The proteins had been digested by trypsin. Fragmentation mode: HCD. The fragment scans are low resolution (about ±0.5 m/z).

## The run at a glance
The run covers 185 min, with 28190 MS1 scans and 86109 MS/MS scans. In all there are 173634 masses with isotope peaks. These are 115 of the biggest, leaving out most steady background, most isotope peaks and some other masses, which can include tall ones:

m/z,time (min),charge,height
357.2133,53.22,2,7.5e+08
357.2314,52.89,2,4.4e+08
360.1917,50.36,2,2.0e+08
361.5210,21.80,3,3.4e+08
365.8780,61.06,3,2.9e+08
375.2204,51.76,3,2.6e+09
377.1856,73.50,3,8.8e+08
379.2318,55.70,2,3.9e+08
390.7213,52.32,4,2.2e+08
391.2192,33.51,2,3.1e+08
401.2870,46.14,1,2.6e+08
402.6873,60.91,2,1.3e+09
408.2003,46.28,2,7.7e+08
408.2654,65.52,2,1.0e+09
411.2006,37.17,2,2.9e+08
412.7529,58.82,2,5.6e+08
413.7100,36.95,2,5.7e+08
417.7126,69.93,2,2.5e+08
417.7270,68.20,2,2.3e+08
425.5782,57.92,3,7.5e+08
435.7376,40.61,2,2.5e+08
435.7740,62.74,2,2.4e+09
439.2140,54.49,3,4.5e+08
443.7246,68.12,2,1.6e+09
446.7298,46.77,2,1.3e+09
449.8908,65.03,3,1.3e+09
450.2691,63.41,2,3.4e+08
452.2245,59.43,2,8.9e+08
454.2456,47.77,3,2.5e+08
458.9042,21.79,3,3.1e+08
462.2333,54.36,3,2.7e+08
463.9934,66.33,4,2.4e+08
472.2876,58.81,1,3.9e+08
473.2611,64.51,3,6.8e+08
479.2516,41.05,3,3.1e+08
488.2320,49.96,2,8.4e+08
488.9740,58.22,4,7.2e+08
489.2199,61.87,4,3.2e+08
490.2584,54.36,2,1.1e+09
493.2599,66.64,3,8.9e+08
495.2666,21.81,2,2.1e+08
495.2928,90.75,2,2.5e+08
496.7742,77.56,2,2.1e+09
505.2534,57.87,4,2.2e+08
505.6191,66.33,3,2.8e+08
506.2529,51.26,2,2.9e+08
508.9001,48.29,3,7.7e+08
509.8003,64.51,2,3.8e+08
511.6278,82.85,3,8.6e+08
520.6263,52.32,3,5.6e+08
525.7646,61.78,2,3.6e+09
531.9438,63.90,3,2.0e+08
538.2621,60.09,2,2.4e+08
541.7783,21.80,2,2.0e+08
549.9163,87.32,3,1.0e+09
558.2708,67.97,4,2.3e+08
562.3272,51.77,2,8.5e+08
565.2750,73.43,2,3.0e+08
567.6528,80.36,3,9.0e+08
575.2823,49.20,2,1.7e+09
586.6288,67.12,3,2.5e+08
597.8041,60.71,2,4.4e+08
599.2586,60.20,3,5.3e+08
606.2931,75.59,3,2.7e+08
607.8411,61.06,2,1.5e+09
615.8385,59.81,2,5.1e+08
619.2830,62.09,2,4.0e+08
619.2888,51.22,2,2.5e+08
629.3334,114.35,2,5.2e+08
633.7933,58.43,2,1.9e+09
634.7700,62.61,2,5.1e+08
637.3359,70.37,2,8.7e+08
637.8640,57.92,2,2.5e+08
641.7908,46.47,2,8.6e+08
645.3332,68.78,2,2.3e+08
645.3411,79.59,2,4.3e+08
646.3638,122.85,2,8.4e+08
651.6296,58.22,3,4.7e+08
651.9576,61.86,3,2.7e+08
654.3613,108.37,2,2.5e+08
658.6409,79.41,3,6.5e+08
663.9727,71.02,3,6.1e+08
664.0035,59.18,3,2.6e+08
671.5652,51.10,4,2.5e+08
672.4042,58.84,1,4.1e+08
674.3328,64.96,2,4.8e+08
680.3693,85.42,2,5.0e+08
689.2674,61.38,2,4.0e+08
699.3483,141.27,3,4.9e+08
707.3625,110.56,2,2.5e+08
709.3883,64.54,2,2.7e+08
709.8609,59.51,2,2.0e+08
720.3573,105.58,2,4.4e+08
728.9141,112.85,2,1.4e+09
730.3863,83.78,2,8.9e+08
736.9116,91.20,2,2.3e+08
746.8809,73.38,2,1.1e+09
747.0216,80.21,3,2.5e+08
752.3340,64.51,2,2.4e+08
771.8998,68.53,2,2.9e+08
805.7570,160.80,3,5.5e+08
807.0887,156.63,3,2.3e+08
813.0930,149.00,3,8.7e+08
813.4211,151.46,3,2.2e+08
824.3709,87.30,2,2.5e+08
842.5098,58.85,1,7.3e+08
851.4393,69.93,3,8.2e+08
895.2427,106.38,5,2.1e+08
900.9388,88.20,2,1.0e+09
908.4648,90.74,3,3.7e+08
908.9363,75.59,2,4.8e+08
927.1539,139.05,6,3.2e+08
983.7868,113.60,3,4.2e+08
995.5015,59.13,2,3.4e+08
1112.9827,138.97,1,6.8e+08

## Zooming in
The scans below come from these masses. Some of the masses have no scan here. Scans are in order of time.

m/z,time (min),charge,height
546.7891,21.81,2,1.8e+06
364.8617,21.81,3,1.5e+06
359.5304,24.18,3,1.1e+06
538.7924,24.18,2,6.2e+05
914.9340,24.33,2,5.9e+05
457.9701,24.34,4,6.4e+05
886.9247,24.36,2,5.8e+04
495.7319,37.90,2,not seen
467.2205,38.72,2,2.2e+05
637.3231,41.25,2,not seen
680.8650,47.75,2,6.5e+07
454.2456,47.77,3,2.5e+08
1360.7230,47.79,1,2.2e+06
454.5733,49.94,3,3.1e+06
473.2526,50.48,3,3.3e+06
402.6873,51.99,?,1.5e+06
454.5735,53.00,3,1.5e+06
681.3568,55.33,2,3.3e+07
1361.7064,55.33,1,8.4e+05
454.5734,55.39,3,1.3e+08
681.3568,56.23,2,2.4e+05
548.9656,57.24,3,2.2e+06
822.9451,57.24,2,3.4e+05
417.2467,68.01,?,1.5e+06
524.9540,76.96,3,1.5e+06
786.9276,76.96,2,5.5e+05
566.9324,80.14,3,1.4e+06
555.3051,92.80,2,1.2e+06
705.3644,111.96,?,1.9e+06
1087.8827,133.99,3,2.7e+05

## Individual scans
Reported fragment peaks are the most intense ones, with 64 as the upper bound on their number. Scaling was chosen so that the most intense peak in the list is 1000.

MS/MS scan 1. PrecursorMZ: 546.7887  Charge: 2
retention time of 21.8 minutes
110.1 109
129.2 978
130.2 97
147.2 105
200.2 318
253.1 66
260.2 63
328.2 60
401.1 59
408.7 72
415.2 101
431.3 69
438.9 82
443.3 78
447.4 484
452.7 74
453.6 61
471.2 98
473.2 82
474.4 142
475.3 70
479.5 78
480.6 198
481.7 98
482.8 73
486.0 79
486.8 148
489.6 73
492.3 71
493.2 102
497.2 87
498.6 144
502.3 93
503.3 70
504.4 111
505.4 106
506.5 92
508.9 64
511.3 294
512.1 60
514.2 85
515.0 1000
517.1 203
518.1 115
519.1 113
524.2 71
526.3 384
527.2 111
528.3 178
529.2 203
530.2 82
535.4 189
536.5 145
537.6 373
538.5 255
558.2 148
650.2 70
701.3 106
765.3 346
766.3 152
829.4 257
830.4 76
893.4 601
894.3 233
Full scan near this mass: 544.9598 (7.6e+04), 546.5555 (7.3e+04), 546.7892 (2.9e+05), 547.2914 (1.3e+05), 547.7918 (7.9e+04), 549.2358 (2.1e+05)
Peak identities:
y1	147.2
b2	200.2
y2	260.2
b3	328.2
a4	415.2
b4	443.3
y7(2+)	447.4
y8(2+)	511.3
y4	535.4
precursor-H2O(2+)	537.6
b5	558.2
y5	650.2
y6	765.3
y6+i	766.3
y7	893.4
y7+i	894.3
Assignment: AKKDDQM[Oxidation]LK
Probability correct: 0.99

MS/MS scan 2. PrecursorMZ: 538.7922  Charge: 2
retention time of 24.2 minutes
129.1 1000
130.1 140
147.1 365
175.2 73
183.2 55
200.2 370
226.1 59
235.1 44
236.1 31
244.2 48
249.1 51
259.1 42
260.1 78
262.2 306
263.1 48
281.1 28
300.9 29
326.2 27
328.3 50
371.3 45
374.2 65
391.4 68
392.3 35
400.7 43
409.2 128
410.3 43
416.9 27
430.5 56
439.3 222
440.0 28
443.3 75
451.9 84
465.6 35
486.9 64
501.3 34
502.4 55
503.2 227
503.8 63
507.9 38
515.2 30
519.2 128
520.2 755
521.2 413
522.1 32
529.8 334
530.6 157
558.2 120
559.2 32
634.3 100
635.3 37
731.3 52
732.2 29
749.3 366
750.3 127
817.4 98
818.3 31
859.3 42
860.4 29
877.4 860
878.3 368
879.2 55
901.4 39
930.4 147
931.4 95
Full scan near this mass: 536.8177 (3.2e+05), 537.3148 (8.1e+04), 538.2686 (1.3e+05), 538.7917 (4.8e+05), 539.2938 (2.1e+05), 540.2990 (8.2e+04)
Relative to scan 1, this peptide measures about 15.99 Da lighter. The peaks in common include that scan's b2, b3, b4, b5, y1 and y2. Shifted by that mass, divided by the ion's charge: that scan's y4 to 519.2, y5 to 634.3, y6 to 749.3, y7 to 877.4, y7(2+) to 439.3.
Peak identities:
y1-H2O	129.1
y1	147.1
b2-NH3	183.2
b2	200.2
y2	260.1
b3	328.3
y3-NH3	374.2
b7(2+)	409.2
y7(2+)	439.3
b4	443.3
y8(2+)	503.2
y4	519.2
precursor-H2O(2+)	529.8
precursor-NH3(2+)	530.6
b5	558.2
b5+i	559.2
y5	634.3
y5+i	635.3
y6-H2O	731.3
y6	749.3
y6+i	750.3
b7	817.4
b7+i	818.3
y7-H2O	859.3
y7	877.4
y7+i	878.3
b8	930.4
b8+i	931.4
Assignment: AKKDDQMLK
Probability correct: 0.99

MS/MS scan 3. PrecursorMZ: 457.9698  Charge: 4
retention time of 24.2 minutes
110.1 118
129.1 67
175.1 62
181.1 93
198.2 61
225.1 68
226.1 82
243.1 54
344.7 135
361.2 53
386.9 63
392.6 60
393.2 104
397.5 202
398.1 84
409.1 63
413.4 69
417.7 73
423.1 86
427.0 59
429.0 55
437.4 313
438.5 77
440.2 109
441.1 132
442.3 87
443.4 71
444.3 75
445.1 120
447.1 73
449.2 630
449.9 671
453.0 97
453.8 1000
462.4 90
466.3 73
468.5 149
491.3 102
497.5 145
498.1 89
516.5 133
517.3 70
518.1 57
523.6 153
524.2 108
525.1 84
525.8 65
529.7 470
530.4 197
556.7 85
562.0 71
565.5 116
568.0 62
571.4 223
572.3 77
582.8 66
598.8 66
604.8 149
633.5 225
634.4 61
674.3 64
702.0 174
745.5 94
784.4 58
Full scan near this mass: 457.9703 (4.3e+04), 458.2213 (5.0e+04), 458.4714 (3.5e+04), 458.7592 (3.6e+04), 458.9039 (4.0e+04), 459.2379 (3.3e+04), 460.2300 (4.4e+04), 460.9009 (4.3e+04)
Peak identities:
Imm-H	110.1
y1	175.1
y2(2+)	181.1
b2-H2O	225.1
b2-NH3	226.1
b2	243.1
y2	361.2
b4-H2O	409.1
precursor-H2O(4+)	453.8
y10(3+)	468.5
y11(3+)	497.5
y3	498.1
y12(3+)	529.7
y8(2+)	582.8
y9(2+)	633.5
y10(2+)	702.0
y11(2+)	745.5
y5	784.4
Assignment: QNPSHTDQHTK[Carbamidomethyl]HWR
Probability correct: 0.65
Competing matches: something else, 0.35

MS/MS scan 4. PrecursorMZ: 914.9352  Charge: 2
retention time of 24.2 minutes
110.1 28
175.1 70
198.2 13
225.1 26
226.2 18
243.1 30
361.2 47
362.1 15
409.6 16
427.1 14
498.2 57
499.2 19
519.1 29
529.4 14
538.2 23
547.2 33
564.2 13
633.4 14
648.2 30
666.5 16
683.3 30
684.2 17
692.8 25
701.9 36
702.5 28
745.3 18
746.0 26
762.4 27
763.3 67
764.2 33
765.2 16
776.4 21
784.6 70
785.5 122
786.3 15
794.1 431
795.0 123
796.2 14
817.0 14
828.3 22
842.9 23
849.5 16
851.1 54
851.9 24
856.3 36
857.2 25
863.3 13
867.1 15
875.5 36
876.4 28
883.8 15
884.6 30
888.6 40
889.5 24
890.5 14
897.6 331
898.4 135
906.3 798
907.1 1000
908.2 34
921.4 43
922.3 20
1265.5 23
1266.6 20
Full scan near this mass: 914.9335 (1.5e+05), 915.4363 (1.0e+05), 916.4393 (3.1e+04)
Peak identities:
Imm-H	110.1
y1	175.1
b2-H2O	225.1
b2	243.1
y2	361.2
y2+i	362.1
y3	498.2
y3+i	499.2
b5-NH3	547.2
b6-NH3	648.2
y4	683.3
y4+i	684.2
y10-H2O(2+)	692.8
y10(2+)	701.9
b7-H2O	762.4
b7-NH3	763.3
b7-NH3+i	764.2
y12(2+)	794.1
precursor-H2O(2+)	906.3
y6	921.4
y6+i	922.3
y9	1265.5
y9+i	1266.6
Assignment: QNPSHTDQHTK[Carbamidomethyl]HWR
Probability correct: 0.80
Competing matches: QNPSHTDQHTKH[Carbamidomethyl]WR, 0.05
The fragments leave the site open.

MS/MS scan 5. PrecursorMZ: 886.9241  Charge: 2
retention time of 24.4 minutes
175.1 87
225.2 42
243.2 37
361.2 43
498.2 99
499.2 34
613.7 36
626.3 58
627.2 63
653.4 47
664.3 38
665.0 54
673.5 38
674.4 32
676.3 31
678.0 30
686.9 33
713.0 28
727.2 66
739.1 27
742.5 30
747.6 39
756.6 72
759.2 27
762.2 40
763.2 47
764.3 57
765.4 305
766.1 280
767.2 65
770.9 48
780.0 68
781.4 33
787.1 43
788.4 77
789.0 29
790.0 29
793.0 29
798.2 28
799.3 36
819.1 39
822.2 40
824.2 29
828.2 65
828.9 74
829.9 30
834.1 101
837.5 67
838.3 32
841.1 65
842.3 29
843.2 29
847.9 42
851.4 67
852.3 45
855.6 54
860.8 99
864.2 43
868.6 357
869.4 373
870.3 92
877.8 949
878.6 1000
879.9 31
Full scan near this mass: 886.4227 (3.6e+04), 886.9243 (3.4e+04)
Peak identities:
y1	175.1
b2-H2O	225.2
y2	361.2
y3	498.2
y3+i	499.2
y4	626.3
y5	727.2
b7-H2O	762.2
b7-NH3	763.2
y12(2+)	765.4
Assignment: QNPSHTDQHTKHWR picked at isotope +1
Probability correct: 0.99

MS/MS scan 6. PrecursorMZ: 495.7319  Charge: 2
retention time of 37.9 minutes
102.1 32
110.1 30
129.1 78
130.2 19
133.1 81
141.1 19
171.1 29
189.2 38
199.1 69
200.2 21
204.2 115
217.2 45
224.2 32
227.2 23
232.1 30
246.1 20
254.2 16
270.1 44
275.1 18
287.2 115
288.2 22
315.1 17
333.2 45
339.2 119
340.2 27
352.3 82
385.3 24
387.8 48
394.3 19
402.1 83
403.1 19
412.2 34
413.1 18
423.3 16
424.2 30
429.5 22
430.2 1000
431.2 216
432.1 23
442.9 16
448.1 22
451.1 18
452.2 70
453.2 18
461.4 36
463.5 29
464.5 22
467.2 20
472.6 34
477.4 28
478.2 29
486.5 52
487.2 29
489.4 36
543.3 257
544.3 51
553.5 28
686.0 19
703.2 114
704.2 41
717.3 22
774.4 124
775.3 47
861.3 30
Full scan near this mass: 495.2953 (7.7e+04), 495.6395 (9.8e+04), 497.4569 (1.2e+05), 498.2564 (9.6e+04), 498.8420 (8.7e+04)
Peak identities:
a1	102.1
a2	189.2
b2-H2O	199.1
y1	204.2
b2	217.2
b3-H2O	270.1
y2	333.2
y5(2+)	352.3
y3-H2O	412.2
y3	430.2
y3+i	431.2
b4	448.1
y4 or b5-H2O	543.3
y5	703.2
y5+i	704.2
y6	774.4
y6+i	775.3
y7	861.3
Assignment: ESAC[Carbamidomethyl]LPEK[Carbamidomethyl]
Probability correct: 0.50
Competing matches: ESAC[Carbamidomethyl]LPE[Carbamidomethyl]K, 0.25; something else, 0.25
The fragments leave the site open.

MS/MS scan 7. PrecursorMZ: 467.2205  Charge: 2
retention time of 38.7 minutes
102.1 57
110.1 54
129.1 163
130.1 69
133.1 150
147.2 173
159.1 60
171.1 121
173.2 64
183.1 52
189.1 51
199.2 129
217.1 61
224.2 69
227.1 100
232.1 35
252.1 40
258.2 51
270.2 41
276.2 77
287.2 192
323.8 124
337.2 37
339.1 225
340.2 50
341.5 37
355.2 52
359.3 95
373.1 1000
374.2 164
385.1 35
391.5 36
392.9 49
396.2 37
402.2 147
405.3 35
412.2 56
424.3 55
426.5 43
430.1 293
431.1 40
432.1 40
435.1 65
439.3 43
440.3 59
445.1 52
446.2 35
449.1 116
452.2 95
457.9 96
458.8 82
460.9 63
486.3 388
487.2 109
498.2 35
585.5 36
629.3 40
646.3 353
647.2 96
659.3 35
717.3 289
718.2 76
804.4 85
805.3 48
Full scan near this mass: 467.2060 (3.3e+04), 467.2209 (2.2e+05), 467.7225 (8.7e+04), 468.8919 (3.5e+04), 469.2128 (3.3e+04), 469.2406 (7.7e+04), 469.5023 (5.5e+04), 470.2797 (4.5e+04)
Peak identities:
a1	102.1
y1-H2O	129.1
y1	147.2
a2	189.1
b2-H2O	199.2
b2	217.1
y2-H2O	258.2
y2	276.2
y5(2+)	323.8
y3-H2O	355.2
y6(2+)	359.3
y3	373.1
y3+i	374.2
b4-H2O	430.1
b4-H2O+i	431.1
y4	486.3
y4+i	487.2
y5-NH3	629.3
y5	646.3
y5+i	647.2
y6	717.3
y6+i	718.2
y7	804.4
y7+i	805.3
Assignment: ESAC[Carbamidomethyl]LPEK
Probability correct: 0.99

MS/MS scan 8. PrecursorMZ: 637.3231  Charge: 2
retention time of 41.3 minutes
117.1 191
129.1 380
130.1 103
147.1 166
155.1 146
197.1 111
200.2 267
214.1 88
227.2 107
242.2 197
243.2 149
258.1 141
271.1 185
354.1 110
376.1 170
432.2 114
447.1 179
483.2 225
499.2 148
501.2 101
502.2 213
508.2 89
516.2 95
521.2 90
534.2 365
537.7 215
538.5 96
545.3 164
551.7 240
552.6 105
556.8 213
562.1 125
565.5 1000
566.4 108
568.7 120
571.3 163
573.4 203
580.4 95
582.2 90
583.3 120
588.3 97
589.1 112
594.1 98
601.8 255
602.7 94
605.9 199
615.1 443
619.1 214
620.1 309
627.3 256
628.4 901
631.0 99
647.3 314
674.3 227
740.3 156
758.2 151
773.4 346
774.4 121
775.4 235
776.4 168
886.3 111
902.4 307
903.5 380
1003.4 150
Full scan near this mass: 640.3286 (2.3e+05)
Peak identities:
a1	117.1
y1-H2O	129.1
y1	147.1
a2	214.1
b2	242.2
y2-NH3	258.1
y3	376.1
y4	447.1
b4	499.2
y5	534.2
y10(2+)	565.5
b5	627.3
precursor-H2O(2+)	628.4
y6	647.3
b6	740.3
y7	775.4
y8	903.5
Assignment: [Carbamidomethyl]-SPEQQLSATQK
Probability correct: 0.75
Competing matches: something else, 0.25

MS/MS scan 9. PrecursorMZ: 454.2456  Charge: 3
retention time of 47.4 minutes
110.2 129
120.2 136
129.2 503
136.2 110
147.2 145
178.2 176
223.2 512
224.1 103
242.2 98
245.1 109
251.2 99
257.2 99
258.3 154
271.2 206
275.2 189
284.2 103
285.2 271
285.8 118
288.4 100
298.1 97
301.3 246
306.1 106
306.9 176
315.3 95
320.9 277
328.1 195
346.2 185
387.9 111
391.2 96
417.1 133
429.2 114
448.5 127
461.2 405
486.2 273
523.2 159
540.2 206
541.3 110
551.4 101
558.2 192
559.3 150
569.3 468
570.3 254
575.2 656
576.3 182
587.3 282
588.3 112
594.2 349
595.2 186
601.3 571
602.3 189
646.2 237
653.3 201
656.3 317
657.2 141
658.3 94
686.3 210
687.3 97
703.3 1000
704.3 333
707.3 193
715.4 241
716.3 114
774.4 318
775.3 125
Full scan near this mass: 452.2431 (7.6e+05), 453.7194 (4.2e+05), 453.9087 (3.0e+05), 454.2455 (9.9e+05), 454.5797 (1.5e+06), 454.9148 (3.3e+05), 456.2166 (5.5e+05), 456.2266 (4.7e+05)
Peak identities:
Imm-F	120.2
y1-H2O	129.2
y1	147.2
b2	242.2
y2	275.2
y8(2+)	387.9
precursor-H2O(3+)	448.5
y4	461.2
b4	486.2
y5-NH3	558.2
b5-H2O	569.3
y5	575.2
y5+i	576.3
b5	587.3
b5+i	588.3
y6	646.2
y7	703.3
y7+i	704.3
b7	715.4
b7+i	716.3
y8	774.4
y8+i	775.3
Assignment: KLPFTAGANGEQK
Probability correct: 0.99

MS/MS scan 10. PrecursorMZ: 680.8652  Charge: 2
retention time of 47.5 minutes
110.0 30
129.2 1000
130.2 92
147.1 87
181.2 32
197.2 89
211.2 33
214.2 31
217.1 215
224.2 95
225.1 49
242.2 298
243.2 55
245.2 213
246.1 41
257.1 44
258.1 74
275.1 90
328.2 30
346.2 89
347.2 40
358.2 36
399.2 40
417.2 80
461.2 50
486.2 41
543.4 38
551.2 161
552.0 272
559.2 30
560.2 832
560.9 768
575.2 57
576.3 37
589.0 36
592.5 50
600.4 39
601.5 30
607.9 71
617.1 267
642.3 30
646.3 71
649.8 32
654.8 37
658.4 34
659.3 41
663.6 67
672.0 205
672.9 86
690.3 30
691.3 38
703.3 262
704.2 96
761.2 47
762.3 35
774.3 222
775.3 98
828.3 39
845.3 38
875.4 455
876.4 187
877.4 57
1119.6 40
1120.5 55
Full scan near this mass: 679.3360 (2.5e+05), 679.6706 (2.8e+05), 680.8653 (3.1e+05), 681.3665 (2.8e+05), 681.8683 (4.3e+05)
The same neutral mass as scan 9, in a different charge state and at about the same time. Shared peaks include scan 9's b4, y1, y2, y4, y5, y6, y7 and y8.
Peak identities:
y1-H2O or y2-H2O(2+)	129.2
y1	147.1
a2	214.2
b2-H2O	224.2
b2	242.2
y2-H2O	257.1
y2-NH3	258.1
y2	275.1
y4	461.2
b4	486.2
y11-H2O(2+)	551.2
y11(2+)	560.2
y5	575.2
y12(2+)	617.1
y6	646.3
b6	658.4
precursor-H2O(2+)	672.0
y7	703.3
y7+i	704.2
y8	774.3
y8+i	775.3
y9	875.4
y9+i	876.4
y11	1119.6
Assignment: KLPFTAGANGEQK
Probability correct: 0.99

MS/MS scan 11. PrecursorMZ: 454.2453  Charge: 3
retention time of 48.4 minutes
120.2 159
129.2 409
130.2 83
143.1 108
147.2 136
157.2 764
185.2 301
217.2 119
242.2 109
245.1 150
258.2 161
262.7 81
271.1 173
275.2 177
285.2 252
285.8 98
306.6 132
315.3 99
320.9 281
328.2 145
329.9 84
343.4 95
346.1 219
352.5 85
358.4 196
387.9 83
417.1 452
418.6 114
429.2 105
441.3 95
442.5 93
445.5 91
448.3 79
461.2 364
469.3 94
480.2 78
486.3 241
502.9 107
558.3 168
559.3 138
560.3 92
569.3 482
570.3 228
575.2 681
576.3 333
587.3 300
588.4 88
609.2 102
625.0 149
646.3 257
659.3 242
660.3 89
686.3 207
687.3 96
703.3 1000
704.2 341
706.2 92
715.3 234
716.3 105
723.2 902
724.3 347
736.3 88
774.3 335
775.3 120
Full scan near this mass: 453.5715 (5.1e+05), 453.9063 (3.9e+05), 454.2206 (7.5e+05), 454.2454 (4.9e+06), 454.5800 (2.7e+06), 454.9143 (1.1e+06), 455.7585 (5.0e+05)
Same precursor as scan 9. Shared peaks include that scan's y1, y2, y4, y5, y6, y7, y8 and y8(2+).
Peak identities:
Imm-F	120.2
y1	147.2
b2	242.2
y2	275.2
b6(2+)	329.9
b7(2+)	358.4
y8(2+)	387.9
precursor-H2O(3+)	448.3
y4	461.2
b4-NH3	469.3
b4	486.3
y5-NH3	558.3
b5-H2O	569.3
y5	575.2
y5+i	576.3
b5	587.3
b5+i	588.4
y6	646.3
y7	703.3
y7+i	704.2
b7	715.3
b7+i	716.3
y8	774.3
y8+i	775.3
Assignment: KLPFTAGANGEQK
Probability correct: 0.99

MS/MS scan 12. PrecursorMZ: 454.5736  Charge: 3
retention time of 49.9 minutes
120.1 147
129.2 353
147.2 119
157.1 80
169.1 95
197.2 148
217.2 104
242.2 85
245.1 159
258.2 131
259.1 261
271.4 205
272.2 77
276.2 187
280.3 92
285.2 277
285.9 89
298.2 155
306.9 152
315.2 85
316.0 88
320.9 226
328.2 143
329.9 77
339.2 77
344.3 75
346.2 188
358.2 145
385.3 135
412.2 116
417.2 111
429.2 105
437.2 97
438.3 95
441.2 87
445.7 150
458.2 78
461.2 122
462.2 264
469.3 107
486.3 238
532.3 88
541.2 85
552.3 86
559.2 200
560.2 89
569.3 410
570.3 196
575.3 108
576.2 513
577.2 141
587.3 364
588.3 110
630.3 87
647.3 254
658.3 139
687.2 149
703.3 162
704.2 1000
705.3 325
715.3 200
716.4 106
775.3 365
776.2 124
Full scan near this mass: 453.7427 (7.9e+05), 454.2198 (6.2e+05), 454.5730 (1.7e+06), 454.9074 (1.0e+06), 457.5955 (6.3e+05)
Relative to scan 10, this peptide measures about 0.98 Da heavier. The peaks in common include scan 10's b2, b4, b6 and y1.
Peak identities:
Imm-F	120.1
y1-H2O	129.2
y1	147.2
b2	242.2
y2	276.2
b6(2+)	329.9
b3	339.2
b7(2+)	358.2
a4	458.2
y4	462.2
b4	486.3
b5-H2O	569.3
y5	576.2
y5+i	577.2
b5	587.3
b5+i	588.3
y6	647.3
b6	658.3
y7	704.2
y7+i	705.3
b7	715.3
b7+i	716.4
y8	775.3
y8+i	776.2
Assignment: KLPFTAGANGEQ[Deamidated]K
Probability correct: 0.90
Competing matches: KLPFTAGAN[Deamidated]GEQK, 0.05
The fragments leave the site open.

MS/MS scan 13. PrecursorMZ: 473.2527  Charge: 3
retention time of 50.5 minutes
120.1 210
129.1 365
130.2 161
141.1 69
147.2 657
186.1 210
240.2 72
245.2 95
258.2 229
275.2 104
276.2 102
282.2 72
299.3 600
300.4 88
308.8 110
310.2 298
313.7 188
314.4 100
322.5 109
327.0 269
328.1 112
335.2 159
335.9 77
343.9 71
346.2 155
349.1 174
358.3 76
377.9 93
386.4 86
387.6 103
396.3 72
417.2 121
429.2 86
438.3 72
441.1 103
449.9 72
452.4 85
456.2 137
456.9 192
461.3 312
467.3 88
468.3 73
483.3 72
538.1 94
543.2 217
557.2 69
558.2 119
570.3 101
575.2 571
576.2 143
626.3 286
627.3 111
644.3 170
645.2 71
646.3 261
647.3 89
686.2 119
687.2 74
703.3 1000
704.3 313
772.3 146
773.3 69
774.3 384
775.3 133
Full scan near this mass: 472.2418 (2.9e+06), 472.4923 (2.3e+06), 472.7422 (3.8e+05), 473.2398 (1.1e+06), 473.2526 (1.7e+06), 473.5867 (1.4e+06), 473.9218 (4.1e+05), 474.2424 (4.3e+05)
Peak identities:
Imm-F	120.1
y1-H2O	129.1
y1	147.2
y2	275.2
b2-NH3	282.2
b2	299.3
b6(2+)	358.3
y8(2+)	387.6
b3	396.3
y9(2+)	438.3
y4	461.3
precursor-H2O(3+)	467.3
b4	543.2
y5-H2O	557.2
y5-NH3	558.2
y5	575.2
y5+i	576.2
b5-H2O	626.3
b5-H2O+i	627.3
b5	644.3
b5+i	645.2
y6	646.3
y6+i	647.3
y7	703.3
y7+i	704.3
b7	772.3
b7+i	773.3
y8	774.3
y8+i	775.3
Assignment: K[Carbamidomethyl]LPFTAGANGEQK
Probability correct: 0.40
Competing matches: [Carbamidomethyl]-KLPFTAGANGEQK, 0.30; something else, 0.30
The fragments leave the site open.

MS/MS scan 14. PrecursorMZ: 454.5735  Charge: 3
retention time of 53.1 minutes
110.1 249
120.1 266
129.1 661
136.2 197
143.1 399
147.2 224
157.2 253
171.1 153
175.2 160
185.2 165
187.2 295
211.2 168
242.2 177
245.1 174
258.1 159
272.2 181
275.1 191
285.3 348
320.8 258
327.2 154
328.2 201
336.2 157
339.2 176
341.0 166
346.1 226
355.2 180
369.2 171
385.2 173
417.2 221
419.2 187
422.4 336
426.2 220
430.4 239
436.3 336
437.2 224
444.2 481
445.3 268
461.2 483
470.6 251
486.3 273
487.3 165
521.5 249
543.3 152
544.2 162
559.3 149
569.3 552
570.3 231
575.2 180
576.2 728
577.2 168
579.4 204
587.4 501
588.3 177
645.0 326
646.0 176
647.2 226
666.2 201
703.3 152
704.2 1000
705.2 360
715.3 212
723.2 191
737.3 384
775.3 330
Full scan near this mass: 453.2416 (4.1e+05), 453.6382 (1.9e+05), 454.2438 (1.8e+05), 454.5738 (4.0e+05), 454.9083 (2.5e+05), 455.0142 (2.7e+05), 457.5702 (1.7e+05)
The same precursor as scan 12, but 3 min later. A modification may sit on another residue here, which would move the fragments between the two sites. Shared peaks include that scan's b4, b5, b7, y1, y5, y6, y7 and y8.
Peak identities:
Imm-F	120.1
y1-H2O	129.1
y1	147.2
b2	242.2
y2-NH3	258.1
y2	275.1
b3	339.2
y4	461.2
b4	486.3
b11(2+)	544.2
y5	576.2
y5+i	577.2
b5	587.4
b5+i	588.3
y6	647.2
y7	704.2
y7+i	705.2
b7	715.3
y8	775.3
Assignment: KLPFTAGAN[Deamidated]GEQK
Probability correct: 0.98

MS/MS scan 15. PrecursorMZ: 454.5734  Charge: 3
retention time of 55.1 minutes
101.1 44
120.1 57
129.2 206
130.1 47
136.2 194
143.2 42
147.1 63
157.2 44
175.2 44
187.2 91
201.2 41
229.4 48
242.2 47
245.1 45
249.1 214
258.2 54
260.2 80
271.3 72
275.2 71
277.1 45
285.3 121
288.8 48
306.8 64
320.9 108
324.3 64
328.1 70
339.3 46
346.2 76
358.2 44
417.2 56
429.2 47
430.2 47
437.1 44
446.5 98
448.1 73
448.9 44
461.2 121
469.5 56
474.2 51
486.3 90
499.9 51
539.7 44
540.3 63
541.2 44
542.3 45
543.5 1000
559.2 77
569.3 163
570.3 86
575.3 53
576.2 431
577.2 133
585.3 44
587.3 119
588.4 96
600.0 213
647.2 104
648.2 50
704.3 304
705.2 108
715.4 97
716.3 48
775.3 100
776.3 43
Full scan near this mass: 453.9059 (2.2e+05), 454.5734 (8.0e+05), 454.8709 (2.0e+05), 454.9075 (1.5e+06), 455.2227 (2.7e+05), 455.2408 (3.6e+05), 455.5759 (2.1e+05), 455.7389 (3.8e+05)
The same precursor as scan 14, but 2 min later. Shared peaks include scan 14's b7, y1, y2, y4, y5, y6, y7 and y8.
Peak identities:
a1	101.1
y1	147.1
b2	242.2
y2	275.2
b6-H2O(2+)	320.9
y6(2+)	324.3
b3	339.3
b7(2+)	358.2
y4	461.2
b4	486.3
b5-H2O	569.3
y5	576.2
y5+i	577.2
b5	587.3
y6	647.2
y6+i	648.2
y7	704.3
y7+i	705.2
b7	715.4
b7+i	716.3
y8	775.3
y8+i	776.3
Assignment: KLPFTAGAN[Deamidated]GEQK
Probability correct: 0.98

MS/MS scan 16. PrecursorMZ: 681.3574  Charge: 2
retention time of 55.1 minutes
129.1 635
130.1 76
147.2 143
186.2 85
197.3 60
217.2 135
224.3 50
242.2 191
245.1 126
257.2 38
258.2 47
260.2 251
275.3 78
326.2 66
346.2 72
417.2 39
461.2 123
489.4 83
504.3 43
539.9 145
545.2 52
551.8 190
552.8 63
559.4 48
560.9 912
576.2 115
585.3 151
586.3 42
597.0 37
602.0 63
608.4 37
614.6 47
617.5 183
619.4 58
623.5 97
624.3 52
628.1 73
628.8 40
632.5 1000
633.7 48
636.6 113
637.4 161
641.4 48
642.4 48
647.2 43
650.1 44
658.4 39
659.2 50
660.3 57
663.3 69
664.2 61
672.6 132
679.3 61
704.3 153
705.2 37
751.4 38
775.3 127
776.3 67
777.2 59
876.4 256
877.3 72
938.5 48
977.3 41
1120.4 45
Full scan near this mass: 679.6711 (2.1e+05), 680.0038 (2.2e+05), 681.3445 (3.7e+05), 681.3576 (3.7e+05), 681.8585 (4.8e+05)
The same neutral mass as scan 12, at another charge, but 5 min later. A modification may sit on another residue here, which would move the fragments between the two sites. Shared peaks include that scan's b2, b6, y1, y5, y6, y7 and y8.
Peak identities:
y1-H2O	129.1
y1	147.2
b2-H2O	224.3
b2	242.2
y2-H2O	257.2
y2-NH3	258.2
y2	275.3
y4	461.2
y11-H2O(2+)	551.8
y11(2+)	560.9
y5	576.2
y12(2+)	617.5
b6-NH3	641.4
y6	647.2
b6	658.4
precursor-H2O(2+)	672.6
y7	704.3
y7+i	705.2
y8	775.3
y8+i	776.3
y9	876.4
y9+i	877.3
Assignment: KLPFTAGAN[Deamidated]GEQK
Probability correct: 0.98

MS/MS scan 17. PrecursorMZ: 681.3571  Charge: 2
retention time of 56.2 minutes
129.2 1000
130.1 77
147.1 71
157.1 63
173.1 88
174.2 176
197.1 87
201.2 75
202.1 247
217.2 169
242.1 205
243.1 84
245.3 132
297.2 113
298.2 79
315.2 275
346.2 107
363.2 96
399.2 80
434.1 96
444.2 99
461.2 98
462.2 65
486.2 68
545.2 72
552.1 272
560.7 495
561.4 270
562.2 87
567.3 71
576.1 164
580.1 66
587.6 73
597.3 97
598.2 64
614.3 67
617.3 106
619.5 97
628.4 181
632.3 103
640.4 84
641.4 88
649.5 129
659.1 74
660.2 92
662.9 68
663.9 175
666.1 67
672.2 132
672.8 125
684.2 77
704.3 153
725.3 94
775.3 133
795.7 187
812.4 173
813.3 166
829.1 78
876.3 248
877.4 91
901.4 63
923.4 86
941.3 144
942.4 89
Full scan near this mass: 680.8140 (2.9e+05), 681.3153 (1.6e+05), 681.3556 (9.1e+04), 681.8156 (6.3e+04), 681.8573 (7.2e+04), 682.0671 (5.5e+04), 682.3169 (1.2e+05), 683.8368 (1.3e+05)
The same precursor as scan 16. Recurring here: that scan's y1, y4, y5, y7, y8, y9, y11(2+) and y12(2+).
Peak identities:
y1-H2O or y2-H2O(2+)	129.2
y1	147.1
b2	242.1
y4-NH3	444.2
y4	461.2
b4	486.2
y11(2+)	560.7
y5	576.1
y12(2+)	617.3
b6-NH3	641.4
precursor-H2O(2+)	672.2
y7	704.3
y8	775.3
y9	876.3
y9+i	877.4
b9	901.4
Assignment: KLPFTAGAN[Deamidated]GEQK
Probability correct: 0.90
Competing matches: KLPFTAGANGEQ[Deamidated]K, 0.10
The fragments leave the site open.

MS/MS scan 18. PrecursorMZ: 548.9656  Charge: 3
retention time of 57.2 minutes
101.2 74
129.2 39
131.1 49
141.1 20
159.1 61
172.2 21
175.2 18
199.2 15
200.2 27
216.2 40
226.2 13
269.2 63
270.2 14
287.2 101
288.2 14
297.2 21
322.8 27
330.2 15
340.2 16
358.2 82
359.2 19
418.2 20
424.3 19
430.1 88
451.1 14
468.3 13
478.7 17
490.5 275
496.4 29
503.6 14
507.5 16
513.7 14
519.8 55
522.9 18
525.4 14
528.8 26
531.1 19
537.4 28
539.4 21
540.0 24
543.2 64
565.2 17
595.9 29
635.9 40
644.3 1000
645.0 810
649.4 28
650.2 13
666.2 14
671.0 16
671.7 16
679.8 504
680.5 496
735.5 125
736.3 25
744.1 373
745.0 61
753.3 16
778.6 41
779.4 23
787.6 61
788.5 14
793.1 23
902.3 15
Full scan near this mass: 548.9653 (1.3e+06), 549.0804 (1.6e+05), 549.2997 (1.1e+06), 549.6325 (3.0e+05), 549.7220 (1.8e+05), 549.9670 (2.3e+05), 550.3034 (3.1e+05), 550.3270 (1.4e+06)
Peak identities:
a2	131.1
b2-H2O	141.1
b2	159.1
b3-H2O	269.2
b3	287.2
b4	358.2
b4+i	359.2
y11(3+)	430.1
b10(2+)	490.5
precursor-H2O(3+)	543.2
y10(2+)	595.9
y11(2+)	644.3
y5-NH3	649.4
y5-NH3+i	650.2
y12(2+)	679.8
y13(2+)	744.1
y14(2+)	787.6
Assignment: ASQAPARPLSTNLYR
Probability correct: 0.99

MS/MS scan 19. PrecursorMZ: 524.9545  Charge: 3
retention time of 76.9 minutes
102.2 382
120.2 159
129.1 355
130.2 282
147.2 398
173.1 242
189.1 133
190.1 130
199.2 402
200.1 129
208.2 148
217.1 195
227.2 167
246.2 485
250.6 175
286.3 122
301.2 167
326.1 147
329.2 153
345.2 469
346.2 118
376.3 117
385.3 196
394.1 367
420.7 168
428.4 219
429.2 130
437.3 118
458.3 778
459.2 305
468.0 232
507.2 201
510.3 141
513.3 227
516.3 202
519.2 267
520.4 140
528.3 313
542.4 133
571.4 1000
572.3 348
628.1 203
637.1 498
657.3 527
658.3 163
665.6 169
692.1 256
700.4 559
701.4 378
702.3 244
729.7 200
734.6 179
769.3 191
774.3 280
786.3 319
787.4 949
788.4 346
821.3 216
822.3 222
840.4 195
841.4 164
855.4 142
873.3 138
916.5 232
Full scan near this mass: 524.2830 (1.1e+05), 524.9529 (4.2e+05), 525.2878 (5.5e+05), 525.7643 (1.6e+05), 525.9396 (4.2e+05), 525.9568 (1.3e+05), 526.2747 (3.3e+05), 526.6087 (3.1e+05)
Peak identities:
y1-H2O	129.1
y1	147.2
b2 or y3(2+)	173.1
y2	246.2
y5(2+)	286.3
b3	301.2
b6(2+)	329.2
y3	345.2
b7(2+) or y7(2+)	394.1
b8(2+)	437.3
y4	458.3
y4+i	459.2
b5-H2O	510.3
precursor-H2O(3+)	519.2
b5	528.3
y5	571.4
y5+i	572.3
y11(2+)	637.1
b6	657.3
b6+i	658.3
y6	700.4
y13(2+)	729.7
b7	786.3
y7	787.4
y7+i	788.4
b8-H2O	855.4
b8	873.3
y8	916.5
Assignment: DGQKVEESELLVVK
Probability correct: 0.99

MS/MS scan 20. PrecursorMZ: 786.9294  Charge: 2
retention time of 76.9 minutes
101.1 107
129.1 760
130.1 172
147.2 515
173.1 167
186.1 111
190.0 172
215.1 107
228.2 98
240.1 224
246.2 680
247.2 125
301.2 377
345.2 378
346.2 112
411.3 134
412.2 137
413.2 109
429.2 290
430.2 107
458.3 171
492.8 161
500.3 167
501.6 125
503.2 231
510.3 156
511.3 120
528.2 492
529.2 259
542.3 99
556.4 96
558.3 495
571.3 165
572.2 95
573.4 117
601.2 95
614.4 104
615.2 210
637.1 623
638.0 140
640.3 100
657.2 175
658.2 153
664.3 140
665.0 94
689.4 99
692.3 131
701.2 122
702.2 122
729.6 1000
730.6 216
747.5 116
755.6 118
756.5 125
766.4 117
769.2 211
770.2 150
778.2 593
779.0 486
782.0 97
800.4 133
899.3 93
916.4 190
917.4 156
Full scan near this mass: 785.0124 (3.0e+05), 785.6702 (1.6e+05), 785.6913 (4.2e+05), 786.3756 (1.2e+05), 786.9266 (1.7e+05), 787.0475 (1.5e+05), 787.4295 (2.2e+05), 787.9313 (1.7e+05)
Same neutral mass as scan 19, in a different charge state and at about the same time. Recurring here: scan 19's y1, y2, y3, y4, y5, y8, y11(2+) and y13(2+).
Peak identities:
y1-H2O	129.1
y1	147.2
b2	173.1
y2-H2O	228.2
y2	246.2
b3	301.2
y3	345.2
b4-NH3	412.2
b4	429.2
b4+i	430.2
y4	458.3
a5	500.3
b5-H2O	510.3
b5	528.2
b10(2+)	558.3
y5	571.3
y11(2+)	637.1
b6-NH3	640.3
b6	657.2
y13(2+)	729.6
precursor-H2O(2+)	778.2
y8	916.4
Assignment: DGQKVEESELLVVK
Probability correct: 0.99

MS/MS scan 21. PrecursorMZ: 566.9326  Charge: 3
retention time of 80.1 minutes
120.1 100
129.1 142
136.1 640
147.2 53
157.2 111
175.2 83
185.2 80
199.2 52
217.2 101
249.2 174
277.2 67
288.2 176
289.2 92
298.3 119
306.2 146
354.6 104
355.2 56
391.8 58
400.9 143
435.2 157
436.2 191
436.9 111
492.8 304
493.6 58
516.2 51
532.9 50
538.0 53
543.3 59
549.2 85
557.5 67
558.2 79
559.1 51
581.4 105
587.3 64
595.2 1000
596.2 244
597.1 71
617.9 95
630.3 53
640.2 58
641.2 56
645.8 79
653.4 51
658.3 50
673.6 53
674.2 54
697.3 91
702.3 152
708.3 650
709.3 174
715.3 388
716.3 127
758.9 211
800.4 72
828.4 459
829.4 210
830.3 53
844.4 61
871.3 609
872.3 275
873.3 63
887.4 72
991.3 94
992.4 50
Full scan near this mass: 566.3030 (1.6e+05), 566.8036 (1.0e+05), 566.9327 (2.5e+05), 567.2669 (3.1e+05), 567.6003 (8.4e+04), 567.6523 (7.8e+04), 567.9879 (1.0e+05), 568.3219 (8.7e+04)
Peak identities:
Imm-Y	136.1
b3(2+)	157.2
y1	175.2
y2-H2O	288.2
y4(2+)	298.3
y2	306.2
y5(2+)	354.6
y3	435.2
y6(2+)	436.2
y7(2+)	492.8
b5	543.3
y4	595.2
y4+i	596.2
b6-H2O	640.2
b6	658.3
b12(2+) or b7-H2O	697.3
y5	708.3
y5+i	709.3
b7	715.3
b7+i	716.3
b8	828.4
b8+i	829.4
y6	871.3
y6+i	872.3
b9	991.3
b9+i	992.4
Assignment: LKADDDGIYLC[Carbamidomethyl]EMR
Probability correct: 0.99

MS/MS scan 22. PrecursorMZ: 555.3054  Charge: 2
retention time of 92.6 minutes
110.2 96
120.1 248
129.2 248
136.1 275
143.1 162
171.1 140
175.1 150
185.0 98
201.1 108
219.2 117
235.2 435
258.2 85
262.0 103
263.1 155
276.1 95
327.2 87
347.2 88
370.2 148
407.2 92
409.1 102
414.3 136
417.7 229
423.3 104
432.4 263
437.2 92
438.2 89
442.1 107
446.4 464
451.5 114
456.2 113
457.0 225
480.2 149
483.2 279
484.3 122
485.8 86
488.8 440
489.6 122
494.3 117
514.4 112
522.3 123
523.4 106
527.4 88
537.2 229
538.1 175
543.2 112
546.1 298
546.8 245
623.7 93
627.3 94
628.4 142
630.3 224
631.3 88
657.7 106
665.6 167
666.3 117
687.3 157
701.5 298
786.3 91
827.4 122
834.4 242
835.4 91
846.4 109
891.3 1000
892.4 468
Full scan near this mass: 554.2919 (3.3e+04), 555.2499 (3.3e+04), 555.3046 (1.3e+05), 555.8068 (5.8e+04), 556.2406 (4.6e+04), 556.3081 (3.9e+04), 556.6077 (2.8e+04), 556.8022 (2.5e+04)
Peak identities:
Imm-F	120.1
y2-H2O	201.1
y2	219.2
y3	276.1
b4	370.2
b9(2+)	446.4
y5	480.2
b5	483.2
b5+i	484.3
y6	627.3
b6	630.3
b6+i	631.3
b7	687.3
b8	834.4
b9	891.3
b9+i	892.4
Assignment: KAGLLFGM[Oxidation]GLS
Probability correct: 0.99

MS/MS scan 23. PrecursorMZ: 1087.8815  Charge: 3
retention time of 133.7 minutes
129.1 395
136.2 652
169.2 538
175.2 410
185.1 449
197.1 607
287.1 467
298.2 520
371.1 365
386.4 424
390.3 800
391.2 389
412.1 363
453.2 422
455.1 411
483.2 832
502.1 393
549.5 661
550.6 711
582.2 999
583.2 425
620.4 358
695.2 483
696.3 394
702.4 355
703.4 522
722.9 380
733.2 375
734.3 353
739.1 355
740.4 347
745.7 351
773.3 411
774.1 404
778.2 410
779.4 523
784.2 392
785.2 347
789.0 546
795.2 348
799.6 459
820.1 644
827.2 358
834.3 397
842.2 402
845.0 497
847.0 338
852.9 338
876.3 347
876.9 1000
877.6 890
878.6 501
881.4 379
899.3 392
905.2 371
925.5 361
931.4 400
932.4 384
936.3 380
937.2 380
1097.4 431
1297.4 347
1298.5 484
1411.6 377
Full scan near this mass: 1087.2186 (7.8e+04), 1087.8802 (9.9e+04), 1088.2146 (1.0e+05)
Peak identities:
Imm-Y	136.2
y1	175.2
b5(2+)	287.1
y3	390.3
b6	702.4
b7	773.3
b14(2+)	784.2
b16(2+)	876.9
b8	936.3
y9	1097.4
y11	1297.4
Assignment: MKEIAEAYLGYPVTNAVITVPAYFNDSQR picked at isotope +1
Probability correct: 0.85
Competing matches: something else, 0.15

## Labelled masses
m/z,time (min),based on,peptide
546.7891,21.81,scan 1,AKKDDQM[Oxidation]LK
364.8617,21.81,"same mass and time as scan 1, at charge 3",AKKDDQM[Oxidation]LK
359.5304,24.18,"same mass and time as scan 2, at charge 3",AKKDDQMLK
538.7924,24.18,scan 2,AKKDDQMLK
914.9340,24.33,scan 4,QNPSHTDQHTK[Carbamidomethyl]HWR (site uncertain)
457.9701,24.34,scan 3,QNPSHTDQHTK[Carbamidomethyl]HWR (uncertain)
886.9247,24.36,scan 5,QNPSHTDQHTKHWR picked at isotope +1
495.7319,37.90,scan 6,ESAC[Carbamidomethyl]LPEK[Carbamidomethyl] (only a guess)
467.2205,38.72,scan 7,ESAC[Carbamidomethyl]LPEK
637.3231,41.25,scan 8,[Carbamidomethyl]-SPEQQLSATQK (uncertain)
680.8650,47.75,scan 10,KLPFTAGANGEQK
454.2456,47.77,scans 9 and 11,KLPFTAGANGEQK
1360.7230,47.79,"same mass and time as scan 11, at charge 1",KLPFTAGANGEQK
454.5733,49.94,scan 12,KLPFTAGANGEQ[Deamidated]K (site uncertain)
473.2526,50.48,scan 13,K[Carbamidomethyl]LPFTAGANGEQK (only a guess)
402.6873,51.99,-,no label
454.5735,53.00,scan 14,KLPFTAGAN[Deamidated]GEQK
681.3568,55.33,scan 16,KLPFTAGAN[Deamidated]GEQK
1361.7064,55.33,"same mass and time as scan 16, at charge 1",KLPFTAGAN[Deamidated]GEQK
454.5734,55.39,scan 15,KLPFTAGAN[Deamidated]GEQK
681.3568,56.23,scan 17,KLPFTAGAN[Deamidated]GEQK (site uncertain)
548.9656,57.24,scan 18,ASQAPARPLSTNLYR
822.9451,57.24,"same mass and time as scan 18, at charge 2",ASQAPARPLSTNLYR
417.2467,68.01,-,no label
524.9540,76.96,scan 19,DGQKVEESELLVVK
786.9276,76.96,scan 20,DGQKVEESELLVVK
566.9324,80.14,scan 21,LKADDDGIYLC[Carbamidomethyl]EMR
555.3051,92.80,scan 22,KAGLLFGM[Oxidation]GLS
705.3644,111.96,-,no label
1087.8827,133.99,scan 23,MKEIAEAYLGYPVTNAVITVPAYFNDSQR picked at isotope +1